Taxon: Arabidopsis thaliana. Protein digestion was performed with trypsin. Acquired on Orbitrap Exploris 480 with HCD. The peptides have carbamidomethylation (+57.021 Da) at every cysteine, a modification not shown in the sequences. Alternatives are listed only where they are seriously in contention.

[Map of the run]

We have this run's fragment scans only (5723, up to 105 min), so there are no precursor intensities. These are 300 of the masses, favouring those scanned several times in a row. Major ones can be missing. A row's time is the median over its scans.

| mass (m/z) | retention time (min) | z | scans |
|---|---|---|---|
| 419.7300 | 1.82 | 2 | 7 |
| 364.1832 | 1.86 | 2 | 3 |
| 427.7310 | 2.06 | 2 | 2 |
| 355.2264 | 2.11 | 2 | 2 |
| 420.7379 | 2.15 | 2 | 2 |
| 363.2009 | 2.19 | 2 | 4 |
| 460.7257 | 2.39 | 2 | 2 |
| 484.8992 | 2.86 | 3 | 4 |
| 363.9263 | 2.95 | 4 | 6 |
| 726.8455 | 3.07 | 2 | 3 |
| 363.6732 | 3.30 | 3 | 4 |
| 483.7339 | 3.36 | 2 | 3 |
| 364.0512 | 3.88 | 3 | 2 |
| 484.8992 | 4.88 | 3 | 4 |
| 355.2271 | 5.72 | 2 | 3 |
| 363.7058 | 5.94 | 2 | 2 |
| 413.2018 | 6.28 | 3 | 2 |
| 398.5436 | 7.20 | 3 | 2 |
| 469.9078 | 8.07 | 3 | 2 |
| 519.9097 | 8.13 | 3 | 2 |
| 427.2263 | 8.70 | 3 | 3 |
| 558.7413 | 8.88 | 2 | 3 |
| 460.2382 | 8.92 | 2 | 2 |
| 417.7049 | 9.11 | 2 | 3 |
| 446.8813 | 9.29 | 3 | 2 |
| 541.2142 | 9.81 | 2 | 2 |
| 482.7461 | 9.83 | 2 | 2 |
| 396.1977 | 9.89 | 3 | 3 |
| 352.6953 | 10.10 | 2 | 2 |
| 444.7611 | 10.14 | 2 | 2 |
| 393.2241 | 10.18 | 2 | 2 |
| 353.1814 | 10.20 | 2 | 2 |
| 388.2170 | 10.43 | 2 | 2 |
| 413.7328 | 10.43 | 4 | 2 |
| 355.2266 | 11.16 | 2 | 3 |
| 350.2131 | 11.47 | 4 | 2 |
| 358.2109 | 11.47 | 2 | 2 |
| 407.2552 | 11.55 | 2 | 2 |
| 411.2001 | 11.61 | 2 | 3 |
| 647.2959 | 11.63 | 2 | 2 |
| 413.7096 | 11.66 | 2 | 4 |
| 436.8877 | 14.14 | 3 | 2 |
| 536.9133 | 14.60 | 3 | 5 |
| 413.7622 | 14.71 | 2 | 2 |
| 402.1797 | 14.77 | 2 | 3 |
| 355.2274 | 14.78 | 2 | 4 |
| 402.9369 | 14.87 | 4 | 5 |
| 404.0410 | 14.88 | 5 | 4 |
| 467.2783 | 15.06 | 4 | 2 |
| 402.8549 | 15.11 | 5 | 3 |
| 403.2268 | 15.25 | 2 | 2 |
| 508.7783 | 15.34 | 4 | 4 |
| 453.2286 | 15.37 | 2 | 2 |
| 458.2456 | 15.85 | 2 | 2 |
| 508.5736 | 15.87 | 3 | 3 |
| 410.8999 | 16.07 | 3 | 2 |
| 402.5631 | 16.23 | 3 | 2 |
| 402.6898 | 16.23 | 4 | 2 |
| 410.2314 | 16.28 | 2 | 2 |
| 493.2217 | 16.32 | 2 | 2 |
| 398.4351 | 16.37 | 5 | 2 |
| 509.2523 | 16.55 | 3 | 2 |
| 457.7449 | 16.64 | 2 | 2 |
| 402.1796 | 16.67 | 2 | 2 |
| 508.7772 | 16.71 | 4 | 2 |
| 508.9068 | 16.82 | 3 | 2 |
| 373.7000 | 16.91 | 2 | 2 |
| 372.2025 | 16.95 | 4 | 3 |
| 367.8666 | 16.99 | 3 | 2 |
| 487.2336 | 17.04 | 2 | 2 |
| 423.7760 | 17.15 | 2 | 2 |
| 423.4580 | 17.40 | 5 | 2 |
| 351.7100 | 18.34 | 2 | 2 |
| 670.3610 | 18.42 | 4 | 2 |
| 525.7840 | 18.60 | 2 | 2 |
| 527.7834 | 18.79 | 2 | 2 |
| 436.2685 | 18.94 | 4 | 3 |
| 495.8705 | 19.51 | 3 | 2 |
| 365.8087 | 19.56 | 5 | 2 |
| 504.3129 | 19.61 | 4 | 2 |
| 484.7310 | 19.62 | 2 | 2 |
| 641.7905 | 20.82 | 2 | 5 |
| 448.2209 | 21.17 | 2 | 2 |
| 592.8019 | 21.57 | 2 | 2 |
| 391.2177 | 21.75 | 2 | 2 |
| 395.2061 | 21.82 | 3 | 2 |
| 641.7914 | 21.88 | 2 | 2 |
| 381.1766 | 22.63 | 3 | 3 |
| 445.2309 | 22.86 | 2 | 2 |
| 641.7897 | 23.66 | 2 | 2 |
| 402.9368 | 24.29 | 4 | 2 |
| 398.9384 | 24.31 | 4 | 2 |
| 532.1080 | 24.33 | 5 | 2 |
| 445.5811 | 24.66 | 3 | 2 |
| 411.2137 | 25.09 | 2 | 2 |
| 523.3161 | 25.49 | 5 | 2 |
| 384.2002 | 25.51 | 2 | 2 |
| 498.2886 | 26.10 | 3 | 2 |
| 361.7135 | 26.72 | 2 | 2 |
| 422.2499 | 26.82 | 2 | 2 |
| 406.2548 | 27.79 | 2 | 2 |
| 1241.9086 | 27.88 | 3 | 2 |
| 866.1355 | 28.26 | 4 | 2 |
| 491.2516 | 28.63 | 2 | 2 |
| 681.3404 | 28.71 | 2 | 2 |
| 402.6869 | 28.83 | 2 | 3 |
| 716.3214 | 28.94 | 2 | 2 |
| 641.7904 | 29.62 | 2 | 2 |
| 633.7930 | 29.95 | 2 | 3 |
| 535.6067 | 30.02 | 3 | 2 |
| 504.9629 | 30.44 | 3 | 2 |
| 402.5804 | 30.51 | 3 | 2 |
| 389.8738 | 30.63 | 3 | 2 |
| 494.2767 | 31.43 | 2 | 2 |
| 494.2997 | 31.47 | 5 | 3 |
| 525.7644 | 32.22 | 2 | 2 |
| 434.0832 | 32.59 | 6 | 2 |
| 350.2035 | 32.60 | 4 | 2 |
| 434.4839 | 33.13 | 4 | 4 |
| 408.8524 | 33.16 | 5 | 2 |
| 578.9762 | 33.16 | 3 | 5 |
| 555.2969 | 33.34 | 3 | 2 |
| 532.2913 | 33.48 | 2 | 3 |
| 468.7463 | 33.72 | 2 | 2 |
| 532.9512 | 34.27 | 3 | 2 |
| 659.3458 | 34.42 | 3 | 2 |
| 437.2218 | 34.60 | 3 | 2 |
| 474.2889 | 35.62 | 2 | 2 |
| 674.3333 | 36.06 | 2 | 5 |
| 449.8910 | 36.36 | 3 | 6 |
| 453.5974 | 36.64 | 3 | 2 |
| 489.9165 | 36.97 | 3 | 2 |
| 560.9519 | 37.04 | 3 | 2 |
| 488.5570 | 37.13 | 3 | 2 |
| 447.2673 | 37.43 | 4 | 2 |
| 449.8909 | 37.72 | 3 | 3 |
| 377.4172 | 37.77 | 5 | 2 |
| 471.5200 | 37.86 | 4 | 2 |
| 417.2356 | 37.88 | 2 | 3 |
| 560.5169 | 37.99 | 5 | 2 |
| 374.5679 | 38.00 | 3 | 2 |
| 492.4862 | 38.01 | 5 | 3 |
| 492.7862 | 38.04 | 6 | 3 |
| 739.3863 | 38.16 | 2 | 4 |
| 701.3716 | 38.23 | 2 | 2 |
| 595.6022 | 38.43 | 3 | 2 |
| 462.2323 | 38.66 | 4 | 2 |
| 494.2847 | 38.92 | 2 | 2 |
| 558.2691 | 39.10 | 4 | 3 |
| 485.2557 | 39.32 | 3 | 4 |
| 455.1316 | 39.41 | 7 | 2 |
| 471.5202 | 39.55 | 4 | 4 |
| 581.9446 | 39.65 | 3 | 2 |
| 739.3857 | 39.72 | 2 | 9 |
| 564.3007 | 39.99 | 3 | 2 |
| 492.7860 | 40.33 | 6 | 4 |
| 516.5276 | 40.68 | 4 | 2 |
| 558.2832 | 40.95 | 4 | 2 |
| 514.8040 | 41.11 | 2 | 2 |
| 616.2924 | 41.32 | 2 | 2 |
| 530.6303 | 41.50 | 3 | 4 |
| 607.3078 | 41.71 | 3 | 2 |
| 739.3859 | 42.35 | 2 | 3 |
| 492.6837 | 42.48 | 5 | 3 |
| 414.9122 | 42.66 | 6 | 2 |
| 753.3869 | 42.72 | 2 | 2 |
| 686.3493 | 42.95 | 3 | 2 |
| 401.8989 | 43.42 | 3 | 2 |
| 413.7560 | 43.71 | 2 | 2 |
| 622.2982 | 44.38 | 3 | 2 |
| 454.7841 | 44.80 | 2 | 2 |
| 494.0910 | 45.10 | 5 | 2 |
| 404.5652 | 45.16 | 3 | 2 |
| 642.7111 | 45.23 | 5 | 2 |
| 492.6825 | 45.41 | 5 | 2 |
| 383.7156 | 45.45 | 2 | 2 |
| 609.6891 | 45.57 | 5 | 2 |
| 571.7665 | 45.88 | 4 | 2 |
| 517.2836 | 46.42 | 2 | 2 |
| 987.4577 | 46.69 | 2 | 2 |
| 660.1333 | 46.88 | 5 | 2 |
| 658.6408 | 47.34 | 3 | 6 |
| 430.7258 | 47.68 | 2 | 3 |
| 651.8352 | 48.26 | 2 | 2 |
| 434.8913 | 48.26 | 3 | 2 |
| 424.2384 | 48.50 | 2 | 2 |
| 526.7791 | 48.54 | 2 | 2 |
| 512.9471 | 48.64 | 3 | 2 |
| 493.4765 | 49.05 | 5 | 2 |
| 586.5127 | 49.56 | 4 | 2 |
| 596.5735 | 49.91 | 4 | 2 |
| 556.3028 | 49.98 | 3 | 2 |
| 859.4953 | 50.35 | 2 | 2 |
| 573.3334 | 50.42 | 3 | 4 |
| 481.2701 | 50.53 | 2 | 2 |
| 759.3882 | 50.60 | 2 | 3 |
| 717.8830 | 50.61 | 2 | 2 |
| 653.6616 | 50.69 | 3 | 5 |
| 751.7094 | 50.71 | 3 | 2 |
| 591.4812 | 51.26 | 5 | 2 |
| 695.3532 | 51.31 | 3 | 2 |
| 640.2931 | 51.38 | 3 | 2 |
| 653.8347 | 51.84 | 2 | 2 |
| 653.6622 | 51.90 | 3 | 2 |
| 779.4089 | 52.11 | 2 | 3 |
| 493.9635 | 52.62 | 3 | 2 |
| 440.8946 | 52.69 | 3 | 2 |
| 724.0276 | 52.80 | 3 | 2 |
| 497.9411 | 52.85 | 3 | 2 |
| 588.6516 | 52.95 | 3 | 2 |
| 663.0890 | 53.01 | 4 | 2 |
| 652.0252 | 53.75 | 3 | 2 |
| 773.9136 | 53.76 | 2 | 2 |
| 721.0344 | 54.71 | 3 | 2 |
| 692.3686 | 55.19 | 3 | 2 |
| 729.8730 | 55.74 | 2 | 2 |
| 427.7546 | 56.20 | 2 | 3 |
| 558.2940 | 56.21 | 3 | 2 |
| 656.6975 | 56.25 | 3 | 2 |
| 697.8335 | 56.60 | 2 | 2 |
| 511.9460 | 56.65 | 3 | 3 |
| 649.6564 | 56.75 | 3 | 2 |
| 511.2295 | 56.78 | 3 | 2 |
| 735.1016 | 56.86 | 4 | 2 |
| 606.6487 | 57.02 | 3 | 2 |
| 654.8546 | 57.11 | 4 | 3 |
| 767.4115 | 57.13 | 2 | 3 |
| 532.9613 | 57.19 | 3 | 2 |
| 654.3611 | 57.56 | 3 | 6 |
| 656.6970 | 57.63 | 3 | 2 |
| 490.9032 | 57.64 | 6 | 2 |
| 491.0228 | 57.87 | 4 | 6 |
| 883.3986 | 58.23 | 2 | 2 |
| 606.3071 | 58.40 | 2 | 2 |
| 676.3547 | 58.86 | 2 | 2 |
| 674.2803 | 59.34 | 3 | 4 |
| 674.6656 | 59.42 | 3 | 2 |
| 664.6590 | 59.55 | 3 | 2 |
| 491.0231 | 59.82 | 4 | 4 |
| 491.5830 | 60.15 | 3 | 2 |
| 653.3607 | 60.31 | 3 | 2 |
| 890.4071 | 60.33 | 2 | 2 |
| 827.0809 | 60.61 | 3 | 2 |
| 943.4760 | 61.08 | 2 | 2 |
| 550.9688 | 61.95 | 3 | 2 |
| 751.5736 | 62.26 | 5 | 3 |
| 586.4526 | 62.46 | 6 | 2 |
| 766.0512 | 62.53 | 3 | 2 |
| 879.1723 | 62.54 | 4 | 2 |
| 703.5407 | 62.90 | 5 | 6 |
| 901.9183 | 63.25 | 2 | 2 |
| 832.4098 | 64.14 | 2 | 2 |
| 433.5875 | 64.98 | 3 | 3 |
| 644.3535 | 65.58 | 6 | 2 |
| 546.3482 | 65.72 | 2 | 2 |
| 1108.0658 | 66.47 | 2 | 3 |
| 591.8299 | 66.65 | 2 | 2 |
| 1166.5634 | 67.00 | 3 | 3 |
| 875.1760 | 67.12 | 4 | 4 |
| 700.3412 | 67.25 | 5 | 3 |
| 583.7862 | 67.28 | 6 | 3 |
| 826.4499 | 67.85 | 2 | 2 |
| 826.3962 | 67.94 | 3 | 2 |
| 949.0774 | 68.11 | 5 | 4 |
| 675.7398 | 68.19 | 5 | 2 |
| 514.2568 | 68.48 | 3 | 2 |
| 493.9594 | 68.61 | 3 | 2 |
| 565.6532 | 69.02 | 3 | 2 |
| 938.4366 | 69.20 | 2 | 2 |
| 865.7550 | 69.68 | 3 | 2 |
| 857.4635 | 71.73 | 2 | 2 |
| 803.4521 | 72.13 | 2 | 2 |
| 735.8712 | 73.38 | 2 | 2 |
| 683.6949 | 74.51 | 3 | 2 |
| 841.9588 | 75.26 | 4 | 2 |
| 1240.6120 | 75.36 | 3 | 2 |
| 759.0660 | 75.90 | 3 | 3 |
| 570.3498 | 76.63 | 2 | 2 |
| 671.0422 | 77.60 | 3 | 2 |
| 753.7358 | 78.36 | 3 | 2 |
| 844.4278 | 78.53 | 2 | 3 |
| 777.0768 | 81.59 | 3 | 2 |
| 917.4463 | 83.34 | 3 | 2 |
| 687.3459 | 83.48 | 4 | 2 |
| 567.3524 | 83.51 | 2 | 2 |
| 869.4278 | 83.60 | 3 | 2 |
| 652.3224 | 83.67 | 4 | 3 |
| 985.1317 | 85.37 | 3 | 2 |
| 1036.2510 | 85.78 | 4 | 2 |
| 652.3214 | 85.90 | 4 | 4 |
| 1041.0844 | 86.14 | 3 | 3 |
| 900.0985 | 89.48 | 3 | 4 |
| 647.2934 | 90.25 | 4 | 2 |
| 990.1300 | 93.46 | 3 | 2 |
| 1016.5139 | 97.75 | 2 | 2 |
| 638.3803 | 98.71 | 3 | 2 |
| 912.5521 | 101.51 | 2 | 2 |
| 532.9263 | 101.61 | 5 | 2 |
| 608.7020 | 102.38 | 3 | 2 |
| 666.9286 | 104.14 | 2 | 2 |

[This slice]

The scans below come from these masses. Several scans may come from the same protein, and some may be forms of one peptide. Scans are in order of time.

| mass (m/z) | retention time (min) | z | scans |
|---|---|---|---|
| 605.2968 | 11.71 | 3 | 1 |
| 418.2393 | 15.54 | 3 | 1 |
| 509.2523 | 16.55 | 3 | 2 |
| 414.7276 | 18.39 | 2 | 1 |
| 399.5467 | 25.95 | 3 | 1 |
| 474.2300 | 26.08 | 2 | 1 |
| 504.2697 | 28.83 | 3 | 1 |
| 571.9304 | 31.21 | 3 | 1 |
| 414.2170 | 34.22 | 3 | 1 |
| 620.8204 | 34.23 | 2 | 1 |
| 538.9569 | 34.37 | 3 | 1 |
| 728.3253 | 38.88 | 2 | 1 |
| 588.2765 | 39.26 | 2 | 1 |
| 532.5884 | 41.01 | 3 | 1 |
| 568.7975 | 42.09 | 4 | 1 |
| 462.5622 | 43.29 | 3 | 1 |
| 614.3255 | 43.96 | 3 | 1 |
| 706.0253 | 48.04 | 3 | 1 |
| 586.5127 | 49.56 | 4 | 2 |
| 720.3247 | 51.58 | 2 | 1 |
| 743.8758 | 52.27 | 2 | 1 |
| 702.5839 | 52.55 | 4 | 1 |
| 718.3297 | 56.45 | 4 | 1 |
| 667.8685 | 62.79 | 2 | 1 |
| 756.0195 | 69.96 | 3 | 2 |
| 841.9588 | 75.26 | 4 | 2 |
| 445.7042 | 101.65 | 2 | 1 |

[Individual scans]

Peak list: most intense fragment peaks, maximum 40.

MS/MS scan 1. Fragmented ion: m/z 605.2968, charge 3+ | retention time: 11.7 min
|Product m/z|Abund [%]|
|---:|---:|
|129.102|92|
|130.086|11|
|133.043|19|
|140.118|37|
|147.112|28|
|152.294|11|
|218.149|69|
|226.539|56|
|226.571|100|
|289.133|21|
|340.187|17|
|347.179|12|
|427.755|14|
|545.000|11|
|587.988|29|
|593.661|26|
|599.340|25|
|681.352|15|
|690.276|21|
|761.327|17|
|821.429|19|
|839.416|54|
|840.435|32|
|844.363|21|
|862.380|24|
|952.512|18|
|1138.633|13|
Identified fragments: 147.112: y1 +K, 218.149: y2 +A, 681.352: y6, 839.416: y8 +GT, 952.512: y9 +L, 289.133: b2 +CK, 690.276: b6, 761.327: b7 +A, 862.380: b8 +T, 129.102: y1-H2O, 130.086: y1-NH3, 821.429: y8-H2O, 844.363: b8-H2O, 133.043: a1
ID: CKANSEATLGTYKGDAK
Certainty: near certain, 99%
Source protein: Fructose-bisphosphate aldolase 8, cytosolic (FBA8, Q9LF98)

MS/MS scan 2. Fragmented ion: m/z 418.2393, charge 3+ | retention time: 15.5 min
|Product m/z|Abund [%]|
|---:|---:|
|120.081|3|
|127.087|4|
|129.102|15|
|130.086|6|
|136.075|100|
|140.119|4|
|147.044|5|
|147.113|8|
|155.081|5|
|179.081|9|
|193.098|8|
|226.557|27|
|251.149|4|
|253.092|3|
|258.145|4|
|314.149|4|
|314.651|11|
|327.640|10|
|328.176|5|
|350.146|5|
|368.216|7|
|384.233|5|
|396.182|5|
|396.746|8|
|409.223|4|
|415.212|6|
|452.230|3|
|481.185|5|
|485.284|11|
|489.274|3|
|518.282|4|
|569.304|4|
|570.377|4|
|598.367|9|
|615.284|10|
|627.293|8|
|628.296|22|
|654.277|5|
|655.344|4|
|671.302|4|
Identified fragments: 147.113: y1 +K, 518.282: y4 +LEE, 655.344: y5 +H, 328.176: y5^2, 384.233: b3 +RLN, 485.284: b4 +T, 598.367: b5 +I, 368.216: b6^2 +H, 489.274: b8^2 +LE, 129.102: y1-H2O, 130.086: y1-NH3, 258.145: y2-H2O, 127.087: b2-NH3^2
ID: RLNTIHLEEK
Certainty: near certain, 99%
Source protein: Clathrin light chain 1 (At2g20760, Q9SKU1)

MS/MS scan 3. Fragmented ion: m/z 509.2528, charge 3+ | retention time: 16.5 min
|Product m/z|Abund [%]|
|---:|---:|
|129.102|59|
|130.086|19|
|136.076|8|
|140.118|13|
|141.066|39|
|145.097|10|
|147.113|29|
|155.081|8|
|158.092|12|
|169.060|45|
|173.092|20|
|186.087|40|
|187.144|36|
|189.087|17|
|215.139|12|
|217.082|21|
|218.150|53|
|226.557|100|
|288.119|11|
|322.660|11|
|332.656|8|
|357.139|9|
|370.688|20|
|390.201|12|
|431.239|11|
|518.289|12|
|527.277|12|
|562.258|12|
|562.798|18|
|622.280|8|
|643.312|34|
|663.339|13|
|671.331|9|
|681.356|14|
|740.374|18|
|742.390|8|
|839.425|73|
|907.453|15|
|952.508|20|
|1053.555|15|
Against scan 1, the neutral mass is about 288.13 Da lighter. Recurring here: scan 1's y1, y2, y6, y8 and y9.
Identified fragments: 147.113: y1 +K, 218.150: y2 +A, 390.201: y4 +GD, 518.289: y5 +K, 681.356: y6 +Y, 839.425: y8 +GT, 952.508: y9 +L, 1053.555: y10 +T, 527.277: y10^2, 562.798: y11^2 +A, 186.087: b2 +AN, 129.102: y1-H2O, 130.086: y1-NH3, 663.339: y6-H2O, 169.060: b2-NH3, 158.092: a2, 145.097: internal-AT-CO, 155.081: internal-AT-H2O, 173.092: internal-AT, 187.144: internal-TL-CO, 189.087: internal-SE-CO, 215.139: internal-TL, 217.082: internal-SE, 288.119: internal-SEA, 136.076: imm. Y
ID: ANSEATLGTYKGDAK
Certainty: near certain, 99%
Source protein: Fructose-bisphosphate aldolase 8, cytosolic (FBA8, Q9LF98)

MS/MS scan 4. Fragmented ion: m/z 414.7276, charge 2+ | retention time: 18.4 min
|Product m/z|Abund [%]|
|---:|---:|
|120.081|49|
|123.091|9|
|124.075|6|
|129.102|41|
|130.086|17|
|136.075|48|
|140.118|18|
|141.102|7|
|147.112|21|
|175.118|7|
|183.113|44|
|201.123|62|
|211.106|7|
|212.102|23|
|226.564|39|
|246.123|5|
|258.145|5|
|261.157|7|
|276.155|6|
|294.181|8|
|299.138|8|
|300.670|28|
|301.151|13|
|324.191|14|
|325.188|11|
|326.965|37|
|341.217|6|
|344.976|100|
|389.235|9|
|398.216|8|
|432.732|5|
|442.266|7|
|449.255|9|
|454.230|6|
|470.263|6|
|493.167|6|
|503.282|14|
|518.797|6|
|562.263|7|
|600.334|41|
Identified fragments: 147.112: y1 +K, 276.155: y2 +E, 389.235: y3 +I, 503.282: y4 +N, 600.334: y5 +P, 300.670: y5^2, 129.102: y1-H2O, 130.086: y1-NH3, 258.145: y2-H2O, 211.106: b2-H2O, 201.123: a2, 325.188: internal-PNI, 454.230: internal-PNIE
ID: EVPNIEK
Certainty: near certain, 99%
Source protein: Clathrin light chain 1 (At2g20760, Q9SKU1)

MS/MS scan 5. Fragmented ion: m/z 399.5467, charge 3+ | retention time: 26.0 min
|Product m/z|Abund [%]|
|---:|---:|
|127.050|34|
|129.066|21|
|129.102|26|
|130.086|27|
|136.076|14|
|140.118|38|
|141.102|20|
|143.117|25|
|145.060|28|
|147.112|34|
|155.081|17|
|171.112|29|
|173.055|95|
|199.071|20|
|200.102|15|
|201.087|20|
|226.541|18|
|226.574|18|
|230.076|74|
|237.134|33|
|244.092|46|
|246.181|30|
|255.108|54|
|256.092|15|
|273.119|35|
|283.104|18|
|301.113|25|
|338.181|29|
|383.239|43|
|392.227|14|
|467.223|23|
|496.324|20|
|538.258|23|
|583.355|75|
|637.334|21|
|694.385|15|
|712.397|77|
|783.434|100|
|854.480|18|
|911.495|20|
Identified fragments: 147.112: y1 +K, 246.181: y2 +V, 383.239: y3 +H, 496.324: y4 +L, 583.355: y5 +S, 712.397: y6 +E, 783.434: y7 +A, 854.480: y8 +A, 911.495: y9 +G, 171.112: b2 +LG, 129.102: y1-H2O, 130.086: y1-NH3, 694.385: y6-H2O, 467.223: b6-H2O, 143.117: a2, 129.066: internal-GA, 145.060: internal-GD-CO, 173.055: internal-GD, 200.102: internal-GAA, 201.087: internal-AE, 230.076: internal-GDG, 237.134: internal-HV, 244.092: internal-DGA, 301.113: internal-GDGA, 338.181: internal-SLH
ID: LGDGAAESLHVK
Certainty: near certain, 99%
Source protein: Fructose-bisphosphate aldolase 8, cytosolic (FBA8, Q9LF98)

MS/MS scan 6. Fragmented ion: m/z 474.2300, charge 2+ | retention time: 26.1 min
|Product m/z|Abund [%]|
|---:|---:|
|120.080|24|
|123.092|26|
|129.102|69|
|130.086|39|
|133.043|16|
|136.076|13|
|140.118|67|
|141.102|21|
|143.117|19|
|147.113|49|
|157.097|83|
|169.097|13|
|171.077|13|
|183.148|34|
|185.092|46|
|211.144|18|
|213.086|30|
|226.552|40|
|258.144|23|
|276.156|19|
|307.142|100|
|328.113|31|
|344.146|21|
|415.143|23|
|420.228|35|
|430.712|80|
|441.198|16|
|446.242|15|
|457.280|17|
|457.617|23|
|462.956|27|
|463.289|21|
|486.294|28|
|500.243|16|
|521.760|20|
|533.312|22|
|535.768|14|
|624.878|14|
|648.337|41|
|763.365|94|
Identified fragments: 147.113: y1 +K, 307.142: y2 +C, 420.228: y3 +I, 533.312: y4 +I, 648.337: y5 +D, 763.365: y6 +D, 430.712: y7^2 +P, 185.092: b2 +SP, 415.143: b4 +DD, 129.102: y1-H2O, 130.086: y1-NH3, 157.097: a2, 213.086: internal-PD, 328.113: internal-PDD, 344.146: internal-DDI, 441.198: internal-PDDI, 133.043: imm. C(cam)
ID: SPDDIICK
Certainty: near certain, 99%
Source protein: MLP-like protein 328 (MLP328, Q9ZVF3)

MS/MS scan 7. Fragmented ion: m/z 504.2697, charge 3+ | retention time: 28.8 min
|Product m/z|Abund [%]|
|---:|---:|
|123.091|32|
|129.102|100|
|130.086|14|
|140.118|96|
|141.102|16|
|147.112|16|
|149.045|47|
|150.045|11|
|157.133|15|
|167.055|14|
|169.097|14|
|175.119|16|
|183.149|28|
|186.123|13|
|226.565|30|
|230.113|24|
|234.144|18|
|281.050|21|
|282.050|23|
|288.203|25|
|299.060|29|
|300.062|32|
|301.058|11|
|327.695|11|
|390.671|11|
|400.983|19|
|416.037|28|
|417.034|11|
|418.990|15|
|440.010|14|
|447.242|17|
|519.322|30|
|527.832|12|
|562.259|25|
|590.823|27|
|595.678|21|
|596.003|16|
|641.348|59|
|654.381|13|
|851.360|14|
Identified fragments: 175.119: y1 +R, 288.203: y2 +I, 590.823: y11^2, 641.348: y12^2 +T, 230.113: b2 +TQ
ID: TQTGPGDRPLAEIR
Certainty: very likely, 90%
Source protein: Peptidyl-prolyl cis-trans isomerase CYP18-1 (CYP18-1, Q9LPC7)

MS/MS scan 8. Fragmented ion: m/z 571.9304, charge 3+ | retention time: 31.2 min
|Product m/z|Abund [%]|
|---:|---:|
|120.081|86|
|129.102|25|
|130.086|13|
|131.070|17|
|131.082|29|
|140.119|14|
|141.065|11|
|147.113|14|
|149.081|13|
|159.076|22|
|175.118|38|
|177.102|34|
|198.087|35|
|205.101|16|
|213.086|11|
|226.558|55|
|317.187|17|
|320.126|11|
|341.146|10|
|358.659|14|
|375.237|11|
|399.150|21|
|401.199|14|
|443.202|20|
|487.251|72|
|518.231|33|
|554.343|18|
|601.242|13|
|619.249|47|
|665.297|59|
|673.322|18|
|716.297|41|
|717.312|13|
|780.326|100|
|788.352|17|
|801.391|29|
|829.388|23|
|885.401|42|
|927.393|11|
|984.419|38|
Identified fragments: 147.113: y1 +K, 487.251: y4 +PNE, 673.322: y6 +AD, 788.352: y7 +D, 885.401: y8 +P, 443.202: y8^2, 619.249: b5, 716.297: b6 +P, 358.659: b6^2, 829.388: b7 +L, 129.102: y1-H2O, 130.086: y1-NH3, 601.242: b5-H2O, 801.391: a7, 341.146: internal-PNE, 399.150: internal-PDAD
ID: SMREDPLPDADPNEK
Certainty: near certain, 99%
Source protein: Pre-mRNA-splicing factor SLU7-B (SMP2, O23174)

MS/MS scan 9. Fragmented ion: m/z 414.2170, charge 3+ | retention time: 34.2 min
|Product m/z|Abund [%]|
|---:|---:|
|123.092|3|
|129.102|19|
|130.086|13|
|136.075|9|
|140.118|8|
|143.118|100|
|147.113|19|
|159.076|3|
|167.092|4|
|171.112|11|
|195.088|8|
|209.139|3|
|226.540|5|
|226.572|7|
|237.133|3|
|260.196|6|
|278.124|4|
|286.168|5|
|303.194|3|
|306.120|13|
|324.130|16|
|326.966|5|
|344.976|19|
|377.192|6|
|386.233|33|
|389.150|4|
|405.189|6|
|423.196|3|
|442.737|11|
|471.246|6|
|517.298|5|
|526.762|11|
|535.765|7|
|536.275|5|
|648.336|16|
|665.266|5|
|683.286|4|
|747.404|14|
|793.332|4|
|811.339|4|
Identified fragments: 147.113: y1 +K, 260.196: y2 +L, 517.298: y4 +EQ, 648.336: y5 +M, 747.404: y6 +V, 442.737: y7^2 +H, 471.246: y8^2 +G, 535.765: y9^2 +E, 171.112: b2 +GL, 129.102: y1-H2O, 130.086: y1-NH3, 526.762: y9-H2O^2, 143.118: a2, 167.092: internal-GH-CO, 195.088: internal-GH, 209.139: internal-HV-CO, 237.133: internal-HV, 306.120: internal-EGH-H2O, 324.130: internal-EGH, 389.150: internal-MEQ, 423.196: internal-EGHV
ID: GLEGHVMEQLK
Certainty: near certain, 99%
Source protein: MLP-like protein 328 (MLP328, Q9ZVF3) (or a close relative)

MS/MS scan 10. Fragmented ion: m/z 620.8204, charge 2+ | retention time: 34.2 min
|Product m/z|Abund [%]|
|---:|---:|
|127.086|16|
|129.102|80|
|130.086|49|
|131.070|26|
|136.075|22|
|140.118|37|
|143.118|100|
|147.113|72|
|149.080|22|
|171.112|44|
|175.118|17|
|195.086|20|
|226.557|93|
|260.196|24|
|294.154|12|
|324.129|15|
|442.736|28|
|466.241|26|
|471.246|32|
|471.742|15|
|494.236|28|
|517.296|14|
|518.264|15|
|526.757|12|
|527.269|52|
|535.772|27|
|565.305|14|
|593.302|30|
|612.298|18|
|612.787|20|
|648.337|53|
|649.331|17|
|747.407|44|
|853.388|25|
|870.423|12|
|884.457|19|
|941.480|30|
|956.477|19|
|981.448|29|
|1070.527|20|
Same neutral mass as scan 9, in a different charge state and at about the same time. Recurring here: scan 9's y1, y2, y4, y5, y6, y7^2, y8^2 and y9^2.
Identified fragments: 147.113: y1 +K, 260.196: y2 +L, 517.296: y4 +EQ, 648.337: y5 +M, 747.407: y6 +V, 884.457: y7 +H, 442.736: y7^2, 941.480: y8 +G, 471.246: y8^2, 1070.527: y9 +E, 535.772: y9^2, 171.112: b2 +GL, 494.236: b5 +EGH, 593.302: b6 +V, 853.388: b8 +ME, 981.448: b9 +Q, 129.102: y1-H2O, 130.086: y1-NH3, 526.757: y9-H2O^2, 143.118: a2, 466.241: a5, 565.305: a6, 612.298: p-NH3^2, 195.086: internal-GH, 294.154: internal-GHV, 324.129: internal-EGH
ID: GLEGHVMEQLK
Certainty: near certain, 99%
Source protein: MLP-like protein 328 (MLP328, Q9ZVF3) (or a close relative)

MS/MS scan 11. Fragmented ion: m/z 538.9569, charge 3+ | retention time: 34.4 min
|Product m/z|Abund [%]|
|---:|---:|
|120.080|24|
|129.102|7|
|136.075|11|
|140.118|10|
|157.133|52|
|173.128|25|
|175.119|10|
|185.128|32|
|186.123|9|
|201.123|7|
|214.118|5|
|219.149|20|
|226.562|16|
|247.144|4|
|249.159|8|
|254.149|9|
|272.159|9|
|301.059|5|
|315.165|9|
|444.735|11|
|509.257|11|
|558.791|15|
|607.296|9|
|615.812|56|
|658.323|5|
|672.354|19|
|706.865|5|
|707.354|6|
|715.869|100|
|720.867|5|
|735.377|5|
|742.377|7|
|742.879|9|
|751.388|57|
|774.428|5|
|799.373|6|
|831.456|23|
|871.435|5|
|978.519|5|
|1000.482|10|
Identified fragments: 175.119: y1 +R, 444.735: y7^2, 509.257: y8^2 +E, 558.791: y9^2 +V, 615.812: y10^2 +N, 672.354: y11^2 +I, 715.869: y12^2 +S, 751.388: y13^2 +A, 185.128: b2 +LA, 272.159: b3 +S, 658.323: y5-NH3, 871.435: y7-NH3, 1000.482: y8-NH3, 607.296: y10-NH3^2, 706.865: y12-H2O^2, 707.354: y12-NH3^2, 742.377: y13-H2O^2, 742.879: y13-NH3^2, 254.149: b3-H2O, 157.133: a2, 173.128: internal-SI-CO, 186.123: internal-NV-CO, 201.123: internal-SI, 214.118: internal-NV, 315.165: internal-SIN
ID: LASINVENVETNRR
Certainty: near certain, 99%
Source protein: Fructose-bisphosphate aldolase 8, cytosolic (FBA8, Q9LF98)

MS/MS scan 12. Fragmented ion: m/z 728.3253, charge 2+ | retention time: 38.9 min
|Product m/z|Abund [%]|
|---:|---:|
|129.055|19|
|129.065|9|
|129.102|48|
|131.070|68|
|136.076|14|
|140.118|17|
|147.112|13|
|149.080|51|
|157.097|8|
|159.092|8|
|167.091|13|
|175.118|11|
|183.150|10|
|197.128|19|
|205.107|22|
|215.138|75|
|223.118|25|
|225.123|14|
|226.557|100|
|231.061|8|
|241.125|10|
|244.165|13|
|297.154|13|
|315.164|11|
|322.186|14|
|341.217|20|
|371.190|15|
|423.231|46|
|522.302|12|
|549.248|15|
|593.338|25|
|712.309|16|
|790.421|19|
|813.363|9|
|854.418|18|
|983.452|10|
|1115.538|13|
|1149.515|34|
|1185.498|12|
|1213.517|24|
Identified fragments: 175.118: y1 +R, 322.186: y2 +F, 423.231: y3 +T, 522.302: y4 +V, 593.338: y5 +A, 854.418: y7 +NM[+15.9949], 983.452: y8 +E, 1213.517: y10 +DD, 790.421: y7-CH4SO, 1149.515: y10-CH4SO, 225.123: b2-H2O, 215.138: a2
ID: EIDDENM[+15.9949]AVTFR
Certainty: near certain, 99%
Source protein: MLP-like protein 328 (MLP328, Q9ZVF3)

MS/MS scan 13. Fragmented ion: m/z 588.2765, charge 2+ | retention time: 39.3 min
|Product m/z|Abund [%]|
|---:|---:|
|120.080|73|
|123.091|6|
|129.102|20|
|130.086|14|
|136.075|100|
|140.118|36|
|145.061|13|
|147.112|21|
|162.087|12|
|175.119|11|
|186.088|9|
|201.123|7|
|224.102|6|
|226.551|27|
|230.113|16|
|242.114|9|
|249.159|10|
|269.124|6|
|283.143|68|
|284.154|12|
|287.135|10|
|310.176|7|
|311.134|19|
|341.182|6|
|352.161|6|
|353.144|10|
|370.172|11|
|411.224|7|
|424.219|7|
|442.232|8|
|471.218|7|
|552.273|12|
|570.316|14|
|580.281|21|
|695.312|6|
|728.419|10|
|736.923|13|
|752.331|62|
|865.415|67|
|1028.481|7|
Identified fragments: 175.119: y1 +R, 580.281: y4 +NQY, 695.312: y5 +D, 752.331: y6 +G, 865.415: y7 +L, 1028.481: y8 +Y, 311.134: b2 +FY, 424.219: b3 +L, 283.143: a2, 120.080: imm. F, 136.075: imm. Y
ID: FYLGDNQYR
Certainty: near certain, 99%
Source protein: Pre-mRNA-splicing factor SLU7-B (SMP2, O23174) (or a close relative)

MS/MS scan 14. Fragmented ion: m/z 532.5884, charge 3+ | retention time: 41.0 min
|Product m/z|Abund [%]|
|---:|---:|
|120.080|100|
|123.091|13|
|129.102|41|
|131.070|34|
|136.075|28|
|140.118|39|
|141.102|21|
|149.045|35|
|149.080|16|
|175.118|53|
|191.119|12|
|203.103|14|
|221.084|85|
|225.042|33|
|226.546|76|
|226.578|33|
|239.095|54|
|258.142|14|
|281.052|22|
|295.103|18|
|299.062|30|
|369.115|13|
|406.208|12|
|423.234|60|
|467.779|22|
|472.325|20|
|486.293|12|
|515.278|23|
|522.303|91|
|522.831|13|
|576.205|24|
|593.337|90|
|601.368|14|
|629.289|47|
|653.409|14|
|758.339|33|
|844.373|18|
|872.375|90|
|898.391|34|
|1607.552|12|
Relative to scan 12, this peptide measures about 140.11 Da heavier. The peaks in common include that scan's y1, y3, y4 and y5.
Identified fragments: 175.118: y1 +R, 423.234: y3 +TF, 522.303: y4 +V, 593.337: y5 +A, 629.289: b5, 758.339: b6 +E, 872.375: b7 +N, 406.208: y3-NH3, 191.119: b3-H2O^2, 844.373: a7, 120.080: imm. F
ID: REIDDENMAVTFR
Certainty: near certain, 99%
Source protein: MLP-like protein 328 (MLP328, Q9ZVF3)

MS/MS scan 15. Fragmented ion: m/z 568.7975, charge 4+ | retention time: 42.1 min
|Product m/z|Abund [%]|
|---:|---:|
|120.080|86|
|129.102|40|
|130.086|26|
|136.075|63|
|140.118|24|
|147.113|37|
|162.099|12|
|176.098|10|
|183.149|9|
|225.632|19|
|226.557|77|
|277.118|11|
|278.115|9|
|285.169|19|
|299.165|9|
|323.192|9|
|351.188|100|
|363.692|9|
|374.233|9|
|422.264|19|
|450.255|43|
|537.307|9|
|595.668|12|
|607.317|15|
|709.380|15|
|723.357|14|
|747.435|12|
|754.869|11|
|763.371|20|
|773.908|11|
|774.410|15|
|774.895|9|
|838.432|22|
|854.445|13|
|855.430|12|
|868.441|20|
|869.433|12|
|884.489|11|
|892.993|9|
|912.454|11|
Identified fragments: 147.113: y1 +K, 374.233: y3 +NI, 537.307: y4 +Y, 747.435: y6 +PL, 709.380: y12^2, 773.908: y13^2 +E, 838.432: y14^2 +E, 351.188: b3 +RGH, 176.098: b3^2, 450.255: b4 +V, 225.632: b4^2, 299.165: b5^2 +F, 363.692: b6^2 +E, 763.371: b13^2, 868.441: b15^2 +PL, 129.102: y1-H2O, 130.086: y1-NH3, 754.869: b13-NH3^2, 323.192: a3, 422.264: a4, 277.118: internal-FE, 278.115: internal-YN, 120.080: imm. F, 136.075: imm. Y, 774.410: y13^2 isotope
ID: RGHVFEEMQRPGTPLYNIK
Certainty: near certain, 99%
Source protein: Elongation factor 2 (LOS1, Q9ASR1)

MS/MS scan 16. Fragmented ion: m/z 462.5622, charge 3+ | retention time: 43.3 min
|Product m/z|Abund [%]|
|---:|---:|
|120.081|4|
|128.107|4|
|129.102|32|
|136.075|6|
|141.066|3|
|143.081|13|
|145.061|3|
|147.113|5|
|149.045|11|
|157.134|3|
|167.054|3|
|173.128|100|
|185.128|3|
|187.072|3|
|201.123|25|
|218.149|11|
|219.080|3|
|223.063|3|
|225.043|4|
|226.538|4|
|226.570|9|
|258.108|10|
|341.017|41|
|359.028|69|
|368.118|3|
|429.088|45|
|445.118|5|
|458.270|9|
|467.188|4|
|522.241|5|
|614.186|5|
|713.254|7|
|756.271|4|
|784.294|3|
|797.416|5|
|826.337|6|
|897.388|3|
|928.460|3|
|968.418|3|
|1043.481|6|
Identified fragments: 218.149: y2 +KA, 797.416: y7, 928.460: y8 +M, 1043.481: y9 +D, 522.241: y9^2, 201.123: b2 +SL, 173.128: a2, 258.108: internal-AAD, 368.118: internal-DDH, 467.188: internal-DDHV
ID: SLAADMDDHVLKA
Certainty: very likely, 90%
Source protein: MLP-like protein 328 (MLP328, Q9ZVF3)

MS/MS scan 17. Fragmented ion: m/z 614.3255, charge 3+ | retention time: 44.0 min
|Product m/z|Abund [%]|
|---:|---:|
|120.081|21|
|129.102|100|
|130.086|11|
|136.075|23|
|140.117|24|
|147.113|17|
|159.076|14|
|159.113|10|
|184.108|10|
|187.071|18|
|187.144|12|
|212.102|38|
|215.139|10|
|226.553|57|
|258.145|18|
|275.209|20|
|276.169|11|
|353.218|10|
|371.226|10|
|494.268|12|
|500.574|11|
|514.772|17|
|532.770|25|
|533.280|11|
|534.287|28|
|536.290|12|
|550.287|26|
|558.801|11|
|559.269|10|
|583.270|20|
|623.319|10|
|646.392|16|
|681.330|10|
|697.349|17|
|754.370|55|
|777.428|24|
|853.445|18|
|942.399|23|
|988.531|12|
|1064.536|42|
Identified fragments: 147.113: y1 +K, 275.209: y2 +K, 534.287: y5 +GSD, 697.349: y6 +Y, 754.370: y7 +G, 853.445: y8 +V, 1064.536: y10 +PN, 532.770: y10^2, 276.169: b2 +FK, 646.392: b6, 777.428: b7 +M, 988.531: b9 +PN, 129.102: y1-H2O, 130.086: y1-NH3, 184.108: internal-PN-CO, 187.144: internal-TL-CO, 212.102: internal-PN, 215.139: internal-TL, 258.145: internal-GVT, 371.226: internal-GVTL, 120.081: imm. F, 136.075: imm. Y
ID: FKGVTLMPNVGYGSDKK
Certainty: near certain, 99%
Source protein: Large ribosomal subunit protein eL32y (RPL32B, Q9FHG2) (or a close relative)

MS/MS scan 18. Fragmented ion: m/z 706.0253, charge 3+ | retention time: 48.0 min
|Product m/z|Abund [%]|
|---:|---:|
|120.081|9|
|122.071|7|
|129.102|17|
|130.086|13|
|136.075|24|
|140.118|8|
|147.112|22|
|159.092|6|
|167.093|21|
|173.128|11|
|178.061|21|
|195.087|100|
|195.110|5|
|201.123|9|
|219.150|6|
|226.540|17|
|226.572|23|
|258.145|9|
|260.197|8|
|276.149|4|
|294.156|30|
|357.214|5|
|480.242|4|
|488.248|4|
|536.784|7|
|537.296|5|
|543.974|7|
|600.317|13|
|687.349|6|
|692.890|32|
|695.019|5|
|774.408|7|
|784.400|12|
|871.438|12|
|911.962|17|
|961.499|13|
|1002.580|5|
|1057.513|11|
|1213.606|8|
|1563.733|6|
Relative to scan 15, this peptide measures about 156.11 Da lighter. Shared peaks include that scan's y1 and y4. Shifted by that mass: that scan's b3 to 195.087 (b2 here), b4 to 294.156 (b3 here).
Identified fragments: 147.112: y1 +K, 260.197: y2 +I, 537.296: y4 +YN, 911.962: y15^2, 961.499: y16^2 +V, 195.087: b2 +GH, 294.156: b3 +V, 129.102: y1-H2O, 130.086: y1-NH3, 357.214: y3-NH3, 276.149: b3-H2O, 167.093: a2, 488.248: internal-PLYN, 120.081: imm. F, 136.075: imm. Y
ID: GHVFEEMQRPGTPLYNIK
Certainty: very likely, 90%
Source protein: Elongation factor 2 (LOS1, Q9ASR1)

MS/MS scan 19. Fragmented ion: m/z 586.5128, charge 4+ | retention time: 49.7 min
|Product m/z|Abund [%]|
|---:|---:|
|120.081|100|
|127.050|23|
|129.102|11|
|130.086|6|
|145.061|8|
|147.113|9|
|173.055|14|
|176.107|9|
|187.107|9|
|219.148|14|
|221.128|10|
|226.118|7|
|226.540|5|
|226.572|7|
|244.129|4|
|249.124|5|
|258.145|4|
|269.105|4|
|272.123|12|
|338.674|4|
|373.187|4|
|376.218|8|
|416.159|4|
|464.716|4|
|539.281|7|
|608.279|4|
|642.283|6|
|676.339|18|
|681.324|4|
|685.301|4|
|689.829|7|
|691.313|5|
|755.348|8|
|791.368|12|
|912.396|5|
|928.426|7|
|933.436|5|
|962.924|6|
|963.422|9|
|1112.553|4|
Identified fragments: 676.339: y5, 338.674: y5^2, 226.118: y5^3, 791.368: y6 +D, 912.396: b16^2, 962.924: b17^2 +T, 642.283: b17^3, 685.301: b18^3 +E, 127.050: internal-GS-H2O, 145.061: internal-GS, 120.081: imm. F, 963.422: b17^2 isotope
ID: VNGSGPEPGCRFMYDRTEDR
Certainty: very likely, 90%
Source protein: DNA polymerase alpha subunit B (Q9FXC8)

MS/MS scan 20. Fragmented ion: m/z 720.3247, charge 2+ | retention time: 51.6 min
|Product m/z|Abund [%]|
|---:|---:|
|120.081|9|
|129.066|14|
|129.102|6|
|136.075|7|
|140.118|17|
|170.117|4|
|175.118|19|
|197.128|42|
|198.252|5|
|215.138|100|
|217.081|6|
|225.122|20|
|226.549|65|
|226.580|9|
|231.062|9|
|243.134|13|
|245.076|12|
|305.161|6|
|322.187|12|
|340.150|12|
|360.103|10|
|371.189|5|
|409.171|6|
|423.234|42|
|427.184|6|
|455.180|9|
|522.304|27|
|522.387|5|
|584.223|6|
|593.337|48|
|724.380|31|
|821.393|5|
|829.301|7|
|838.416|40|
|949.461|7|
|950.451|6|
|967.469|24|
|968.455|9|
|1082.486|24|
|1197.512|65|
Against scan 12, this peptide measures about 16.00 Da lighter. Shared peaks include scan 12's y1, y2, y3, y4 and y5. Moved by the same mass: that scan's y7 to 838.416, y8 to 967.469, y10 to 1197.512.
Identified fragments: 175.118: y1 +R, 322.187: y2 +F, 423.234: y3 +T, 522.304: y4 +V, 593.337: y5 +A, 724.380: y6 +M, 838.416: y7 +N, 967.469: y8 +E, 1082.486: y9 +D, 1197.512: y10 +D, 243.134: b2 +EI, 305.161: y2-NH3, 821.393: y7-NH3, 949.461: y8-H2O, 950.451: y8-NH3, 225.122: b2-H2O, 340.150: b3-H2O, 455.180: b4-H2O, 584.223: b5-H2O, 829.301: b7-H2O, 215.138: a2, 217.081: internal-DE-CO, 231.062: internal-DD, 245.076: internal-DE, 360.103: internal-DDE, 120.081: imm. F
ID: EIDDENMAVTFR
Certainty: near certain, 99%
Source protein: MLP-like protein 328 (MLP328, Q9ZVF3)

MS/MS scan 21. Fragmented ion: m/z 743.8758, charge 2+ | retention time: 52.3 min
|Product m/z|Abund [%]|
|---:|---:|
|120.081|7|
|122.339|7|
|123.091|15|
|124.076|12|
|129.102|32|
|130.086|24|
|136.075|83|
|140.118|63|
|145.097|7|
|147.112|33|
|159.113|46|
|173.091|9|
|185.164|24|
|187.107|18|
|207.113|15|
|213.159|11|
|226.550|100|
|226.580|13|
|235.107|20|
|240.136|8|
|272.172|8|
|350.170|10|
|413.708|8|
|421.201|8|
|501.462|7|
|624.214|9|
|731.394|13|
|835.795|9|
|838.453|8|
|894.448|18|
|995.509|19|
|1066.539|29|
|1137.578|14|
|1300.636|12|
Identified fragments: 147.112: y1 +K, 731.394: y6, 894.448: y7 +Y, 995.509: y8 +T, 1066.539: y9 +A, 1137.578: y10 +A, 1300.636: y11 +Y, 187.107: b2 +SV, 350.170: b3 +Y, 421.201: b4 +A, 129.102: y1-H2O, 130.086: y1-NH3, 159.113: a2, 145.097: internal-AT-CO, 173.091: internal-AT, 207.113: internal-YA-CO, 235.107: internal-YA, 136.075: imm. Y
ID: SVYAATYNEDLLK
Certainty: near certain, 99%
Source protein: Annexin D2 (ANN2, Q9XEE2)

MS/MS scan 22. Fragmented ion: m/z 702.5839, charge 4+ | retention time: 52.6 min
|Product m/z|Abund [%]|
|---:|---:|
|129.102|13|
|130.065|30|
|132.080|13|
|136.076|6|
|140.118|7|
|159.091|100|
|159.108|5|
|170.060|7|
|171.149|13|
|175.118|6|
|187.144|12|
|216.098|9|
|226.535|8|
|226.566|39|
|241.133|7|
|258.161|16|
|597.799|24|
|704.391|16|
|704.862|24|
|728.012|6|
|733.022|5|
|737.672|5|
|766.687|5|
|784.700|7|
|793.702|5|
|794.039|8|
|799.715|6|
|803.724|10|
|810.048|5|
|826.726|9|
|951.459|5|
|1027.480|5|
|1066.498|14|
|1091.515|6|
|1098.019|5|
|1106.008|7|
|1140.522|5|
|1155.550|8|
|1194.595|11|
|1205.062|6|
Identified fragments: nothing assigned
ID: not identified

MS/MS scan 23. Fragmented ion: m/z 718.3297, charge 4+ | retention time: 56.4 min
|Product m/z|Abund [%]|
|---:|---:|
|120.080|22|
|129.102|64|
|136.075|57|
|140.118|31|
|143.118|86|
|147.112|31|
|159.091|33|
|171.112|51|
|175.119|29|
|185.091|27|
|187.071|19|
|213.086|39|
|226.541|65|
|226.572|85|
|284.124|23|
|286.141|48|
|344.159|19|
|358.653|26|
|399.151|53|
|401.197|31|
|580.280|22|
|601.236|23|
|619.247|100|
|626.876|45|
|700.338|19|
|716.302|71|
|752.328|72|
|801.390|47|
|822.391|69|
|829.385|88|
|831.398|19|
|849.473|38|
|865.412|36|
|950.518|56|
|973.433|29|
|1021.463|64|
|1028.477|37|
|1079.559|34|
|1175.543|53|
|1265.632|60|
Relative to scan 8, the neutral mass is about 1156.52 Da heavier. Shared peaks include that scan's b5, b6, b6^2 and b7. Moved by the same mass, divided by the ion's charge: scan 8's y8^2 to 1021.463 (y17^2 here).
Identified fragments: 175.119: y1 +R, 580.280: y4 +NQY, 752.328: y6 +GD, 865.412: y7 +L, 1028.477: y8 +Y, 1175.543: y9 +F, 822.391: y13^2, 1021.463: y17^2, 619.247: b5, 716.302: b6 +P, 358.653: b6^2, 829.385: b7 +L, 601.236: b5-H2O, 801.390: a7, 143.118: internal-LG-CO, 171.112: internal-LG, 185.091: internal-DP-CO, 187.071: internal-DA, 213.086: internal-DP, 284.124: internal-PDA, 286.141: internal-LGD, 399.151: internal-PDAD, 120.080: imm. F, 136.075: imm. Y
ID: SMREDPLPDADPNEKFYLGDNQYR
Certainty: very likely, 90%
Source protein: Pre-mRNA-splicing factor SLU7-B (SMP2, O23174)

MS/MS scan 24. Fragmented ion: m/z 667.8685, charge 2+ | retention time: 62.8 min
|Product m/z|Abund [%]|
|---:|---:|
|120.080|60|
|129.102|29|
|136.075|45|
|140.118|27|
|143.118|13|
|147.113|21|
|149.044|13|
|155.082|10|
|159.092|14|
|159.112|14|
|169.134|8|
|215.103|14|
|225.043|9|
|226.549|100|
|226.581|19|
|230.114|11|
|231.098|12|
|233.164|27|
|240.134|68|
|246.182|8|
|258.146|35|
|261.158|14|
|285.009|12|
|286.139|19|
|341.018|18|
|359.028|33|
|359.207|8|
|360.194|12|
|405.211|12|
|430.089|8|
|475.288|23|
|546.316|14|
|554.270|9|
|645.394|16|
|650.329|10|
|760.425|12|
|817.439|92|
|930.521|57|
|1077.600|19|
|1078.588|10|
Identified fragments: 147.113: y1 +K, 246.182: y2 +V, 475.288: y4 +TQ, 546.316: y5 +A, 645.394: y6 +V, 760.425: y7 +D, 817.439: y8 +G, 930.521: y9 +L, 1077.600: y10 +F, 258.146: b3 +GSL, 405.211: b4 +F, 129.102: y1-H2O, 240.134: b3-H2O, 215.103: internal-DV, 230.114: internal-TQ, 233.164: internal-LF-CO, 261.158: internal-LF, 286.139: internal-LGD, 120.080: imm. F
ID: GSLFLGDVATQVK
Certainty: near certain, 99%
Source protein: Mitochondrial outer membrane protein porin 3 (VDAC3, Q9SMX3)

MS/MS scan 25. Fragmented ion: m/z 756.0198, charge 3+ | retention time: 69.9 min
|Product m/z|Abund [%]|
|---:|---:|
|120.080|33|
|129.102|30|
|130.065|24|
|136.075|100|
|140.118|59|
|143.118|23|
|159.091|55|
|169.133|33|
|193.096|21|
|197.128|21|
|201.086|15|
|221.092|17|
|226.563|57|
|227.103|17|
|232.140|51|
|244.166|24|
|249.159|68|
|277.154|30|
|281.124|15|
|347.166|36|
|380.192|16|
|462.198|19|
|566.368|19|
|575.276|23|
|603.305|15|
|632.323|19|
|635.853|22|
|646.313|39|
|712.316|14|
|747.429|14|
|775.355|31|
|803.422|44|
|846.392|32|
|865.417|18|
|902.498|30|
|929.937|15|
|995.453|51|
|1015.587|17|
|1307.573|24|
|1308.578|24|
Identified fragments: 232.140: y2 +GR, 347.166: y3 +D, 462.198: y4 +D, 575.276: y5 +I, 646.313: y6 +A, 775.355: y7 +E, 846.392: y8 +A, 865.417: y16^2, 929.937: y17^2 +E, 995.453: y18^2 +M, 277.154: b2 +LY, 1307.573: b11, 249.159: a2, 201.086: internal-EA, 136.075: imm. Y, 1308.578: b11 isotope
ID: LYMEARPMEEGLAEAIDDGR
Certainty: near certain, 99%
Source protein: Elongation factor 2 (LOS1, Q9ASR1)

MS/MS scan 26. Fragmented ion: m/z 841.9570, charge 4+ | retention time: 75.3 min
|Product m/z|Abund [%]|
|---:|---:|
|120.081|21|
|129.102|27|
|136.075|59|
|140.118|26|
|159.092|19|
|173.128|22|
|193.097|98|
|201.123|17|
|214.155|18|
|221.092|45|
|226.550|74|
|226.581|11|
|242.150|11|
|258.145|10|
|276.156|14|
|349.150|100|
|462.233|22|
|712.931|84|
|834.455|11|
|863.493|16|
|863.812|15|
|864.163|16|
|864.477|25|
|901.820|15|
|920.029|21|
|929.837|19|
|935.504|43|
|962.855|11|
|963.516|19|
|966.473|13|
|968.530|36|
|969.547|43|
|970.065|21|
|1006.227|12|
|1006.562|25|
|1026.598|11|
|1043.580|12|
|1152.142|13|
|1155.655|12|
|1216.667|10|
Identified fragments: 276.156: y2 +EK, 1155.655: y11, 712.931: y13^2 +LR, 863.493: y15^2 +WD, 920.029: y16^2 +L, 969.547: y17^2 +V, 863.812: y23^3, 901.820: y24^3 +N, 935.504: y25^3 +T, 968.530: y26^3 +V, 1006.227: y27^3 +I, 221.092: b2 +GY, 349.150: b3 +Q, 462.233: b4 +I, 129.102: y1-H2O, 258.145: y2-H2O, 193.097: a2, 173.128: internal-VT-CO, 201.123: internal-VT, 214.155: internal-QI-CO, 242.150: internal-QI, 136.075: imm. Y, 159.092: imm. W, 1006.562: y27^3 isotope
ID: GYQIVTNGTENHLVLWDLRPLGLTGNKVEK
Certainty: very likely, 90%
Source protein: Serine hydroxymethyltransferase 4 (SHM4, O23254)

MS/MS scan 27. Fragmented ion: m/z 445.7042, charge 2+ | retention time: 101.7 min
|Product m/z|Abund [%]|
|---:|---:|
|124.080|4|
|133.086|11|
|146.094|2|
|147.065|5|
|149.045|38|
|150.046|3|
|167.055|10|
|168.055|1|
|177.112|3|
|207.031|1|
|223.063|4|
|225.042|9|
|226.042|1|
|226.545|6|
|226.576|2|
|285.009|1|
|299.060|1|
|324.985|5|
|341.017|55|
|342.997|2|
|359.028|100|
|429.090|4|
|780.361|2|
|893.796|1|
Identified fragments: nothing assigned
ID: SICGDNPK
Certainty: toss-up, 45%
Other contenders: something unlisted (toss-up, 55%)
Source protein: Putative Ty3-gypsy-like retroelement pol polyprotein (At2g06190, Q9ZQ11), if the peptide is right

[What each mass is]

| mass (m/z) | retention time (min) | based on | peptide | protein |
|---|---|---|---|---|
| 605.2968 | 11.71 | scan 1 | CKANSEATLGTYKGDAK | FBA8 |
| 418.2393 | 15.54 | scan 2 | RLNTIHLEEK | At2g20760 |
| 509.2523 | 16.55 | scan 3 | ANSEATLGTYKGDAK | FBA8 |
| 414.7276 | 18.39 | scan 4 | EVPNIEK | At2g20760 |
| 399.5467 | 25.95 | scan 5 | LGDGAAESLHVK | FBA8 |
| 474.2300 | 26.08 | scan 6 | SPDDIICK | MLP328 |
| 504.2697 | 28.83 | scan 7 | TQTGPGDRPLAEIR | CYP18-1 |
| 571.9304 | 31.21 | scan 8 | SMREDPLPDADPNEK | SMP2 |
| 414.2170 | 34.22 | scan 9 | GLEGHVMEQLK | MLP328 (or a close relative) |
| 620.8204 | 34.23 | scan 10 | GLEGHVMEQLK | MLP328 (or a close relative) |
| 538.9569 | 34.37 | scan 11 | LASINVENVETNRR | FBA8 |
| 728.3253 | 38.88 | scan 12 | EIDDENM[+15.9949]AVTFR | MLP328 |
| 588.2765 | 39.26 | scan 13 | FYLGDNQYR | SMP2 (or a close relative) |
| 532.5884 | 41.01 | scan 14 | REIDDENMAVTFR | MLP328 |
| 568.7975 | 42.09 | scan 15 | RGHVFEEMQRPGTPLYNIK | LOS1 |
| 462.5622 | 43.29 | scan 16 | SLAADMDDHVLKA | MLP328 |
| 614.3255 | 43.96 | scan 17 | FKGVTLMPNVGYGSDKK | RPL32B (or a close relative) |
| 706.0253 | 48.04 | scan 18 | GHVFEEMQRPGTPLYNIK | LOS1 |
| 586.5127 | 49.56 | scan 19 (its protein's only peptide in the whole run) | VNGSGPEPGCRFMYDRTEDR | DNA polymerase alpha subunit B (Q9FXC8) (rests on one peptide) |
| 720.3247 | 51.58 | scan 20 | EIDDENMAVTFR | MLP328 |
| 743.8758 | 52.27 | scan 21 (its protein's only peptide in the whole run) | SVYAATYNEDLLK | ANN2 (rests on one peptide) |
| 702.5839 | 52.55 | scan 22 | unlabelled | - |
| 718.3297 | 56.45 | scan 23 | SMREDPLPDADPNEKFYLGDNQYR | SMP2 |
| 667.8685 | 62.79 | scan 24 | GSLFLGDVATQVK | VDAC3 |
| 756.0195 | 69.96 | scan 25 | LYMEARPMEEGLAEAIDDGR | LOS1 |
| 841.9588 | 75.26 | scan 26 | GYQIVTNGTENHLVLWDLRPLGLTGNKVEK | SHM4 |
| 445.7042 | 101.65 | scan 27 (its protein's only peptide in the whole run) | SICGDNPK (only a guess) | Putative Ty3-gypsy-like retroelement pol polyprotein (Q9ZQ11), if the peptide is right (rests on one peptide) |

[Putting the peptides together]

- Scans 1, 3, 5 and 11: 4 peptides of Fructose-bisphosphate aldolase 8, cytosolic (FBA8, Q9LF98). These scans cover residues 40-53 and 326-354 of its 358 residues.
- Scans 2 and 4: 2 peptides of Clathrin light chain 1 (At2g20760, Q9SKU1). These scans cover residues 116-125 and 195-201 of its 338 residues.
- Scans 6, 9, 10, 12, 14, 16 and 20: 5 peptides of MLP-like protein 328 (MLP328, Q9ZVF3). These scans cover residues 73-96, 108-115 and 139-151 of its 151 residues. 1 of the peptides could also come from a close relative.
- Scans 8, 13 and 23: 3 peptides of Pre-mRNA-splicing factor SLU7-B (SMP2, O23174). These scans cover residues 264-287 of its 536 residues. 1 of the peptides could also come from a close relative.
- Scans 15, 18 and 25: 3 peptides of Elongation factor 2 (LOS1, Q9ASR1). These scans cover residues 587-606 and 752-770 of its 843 residues.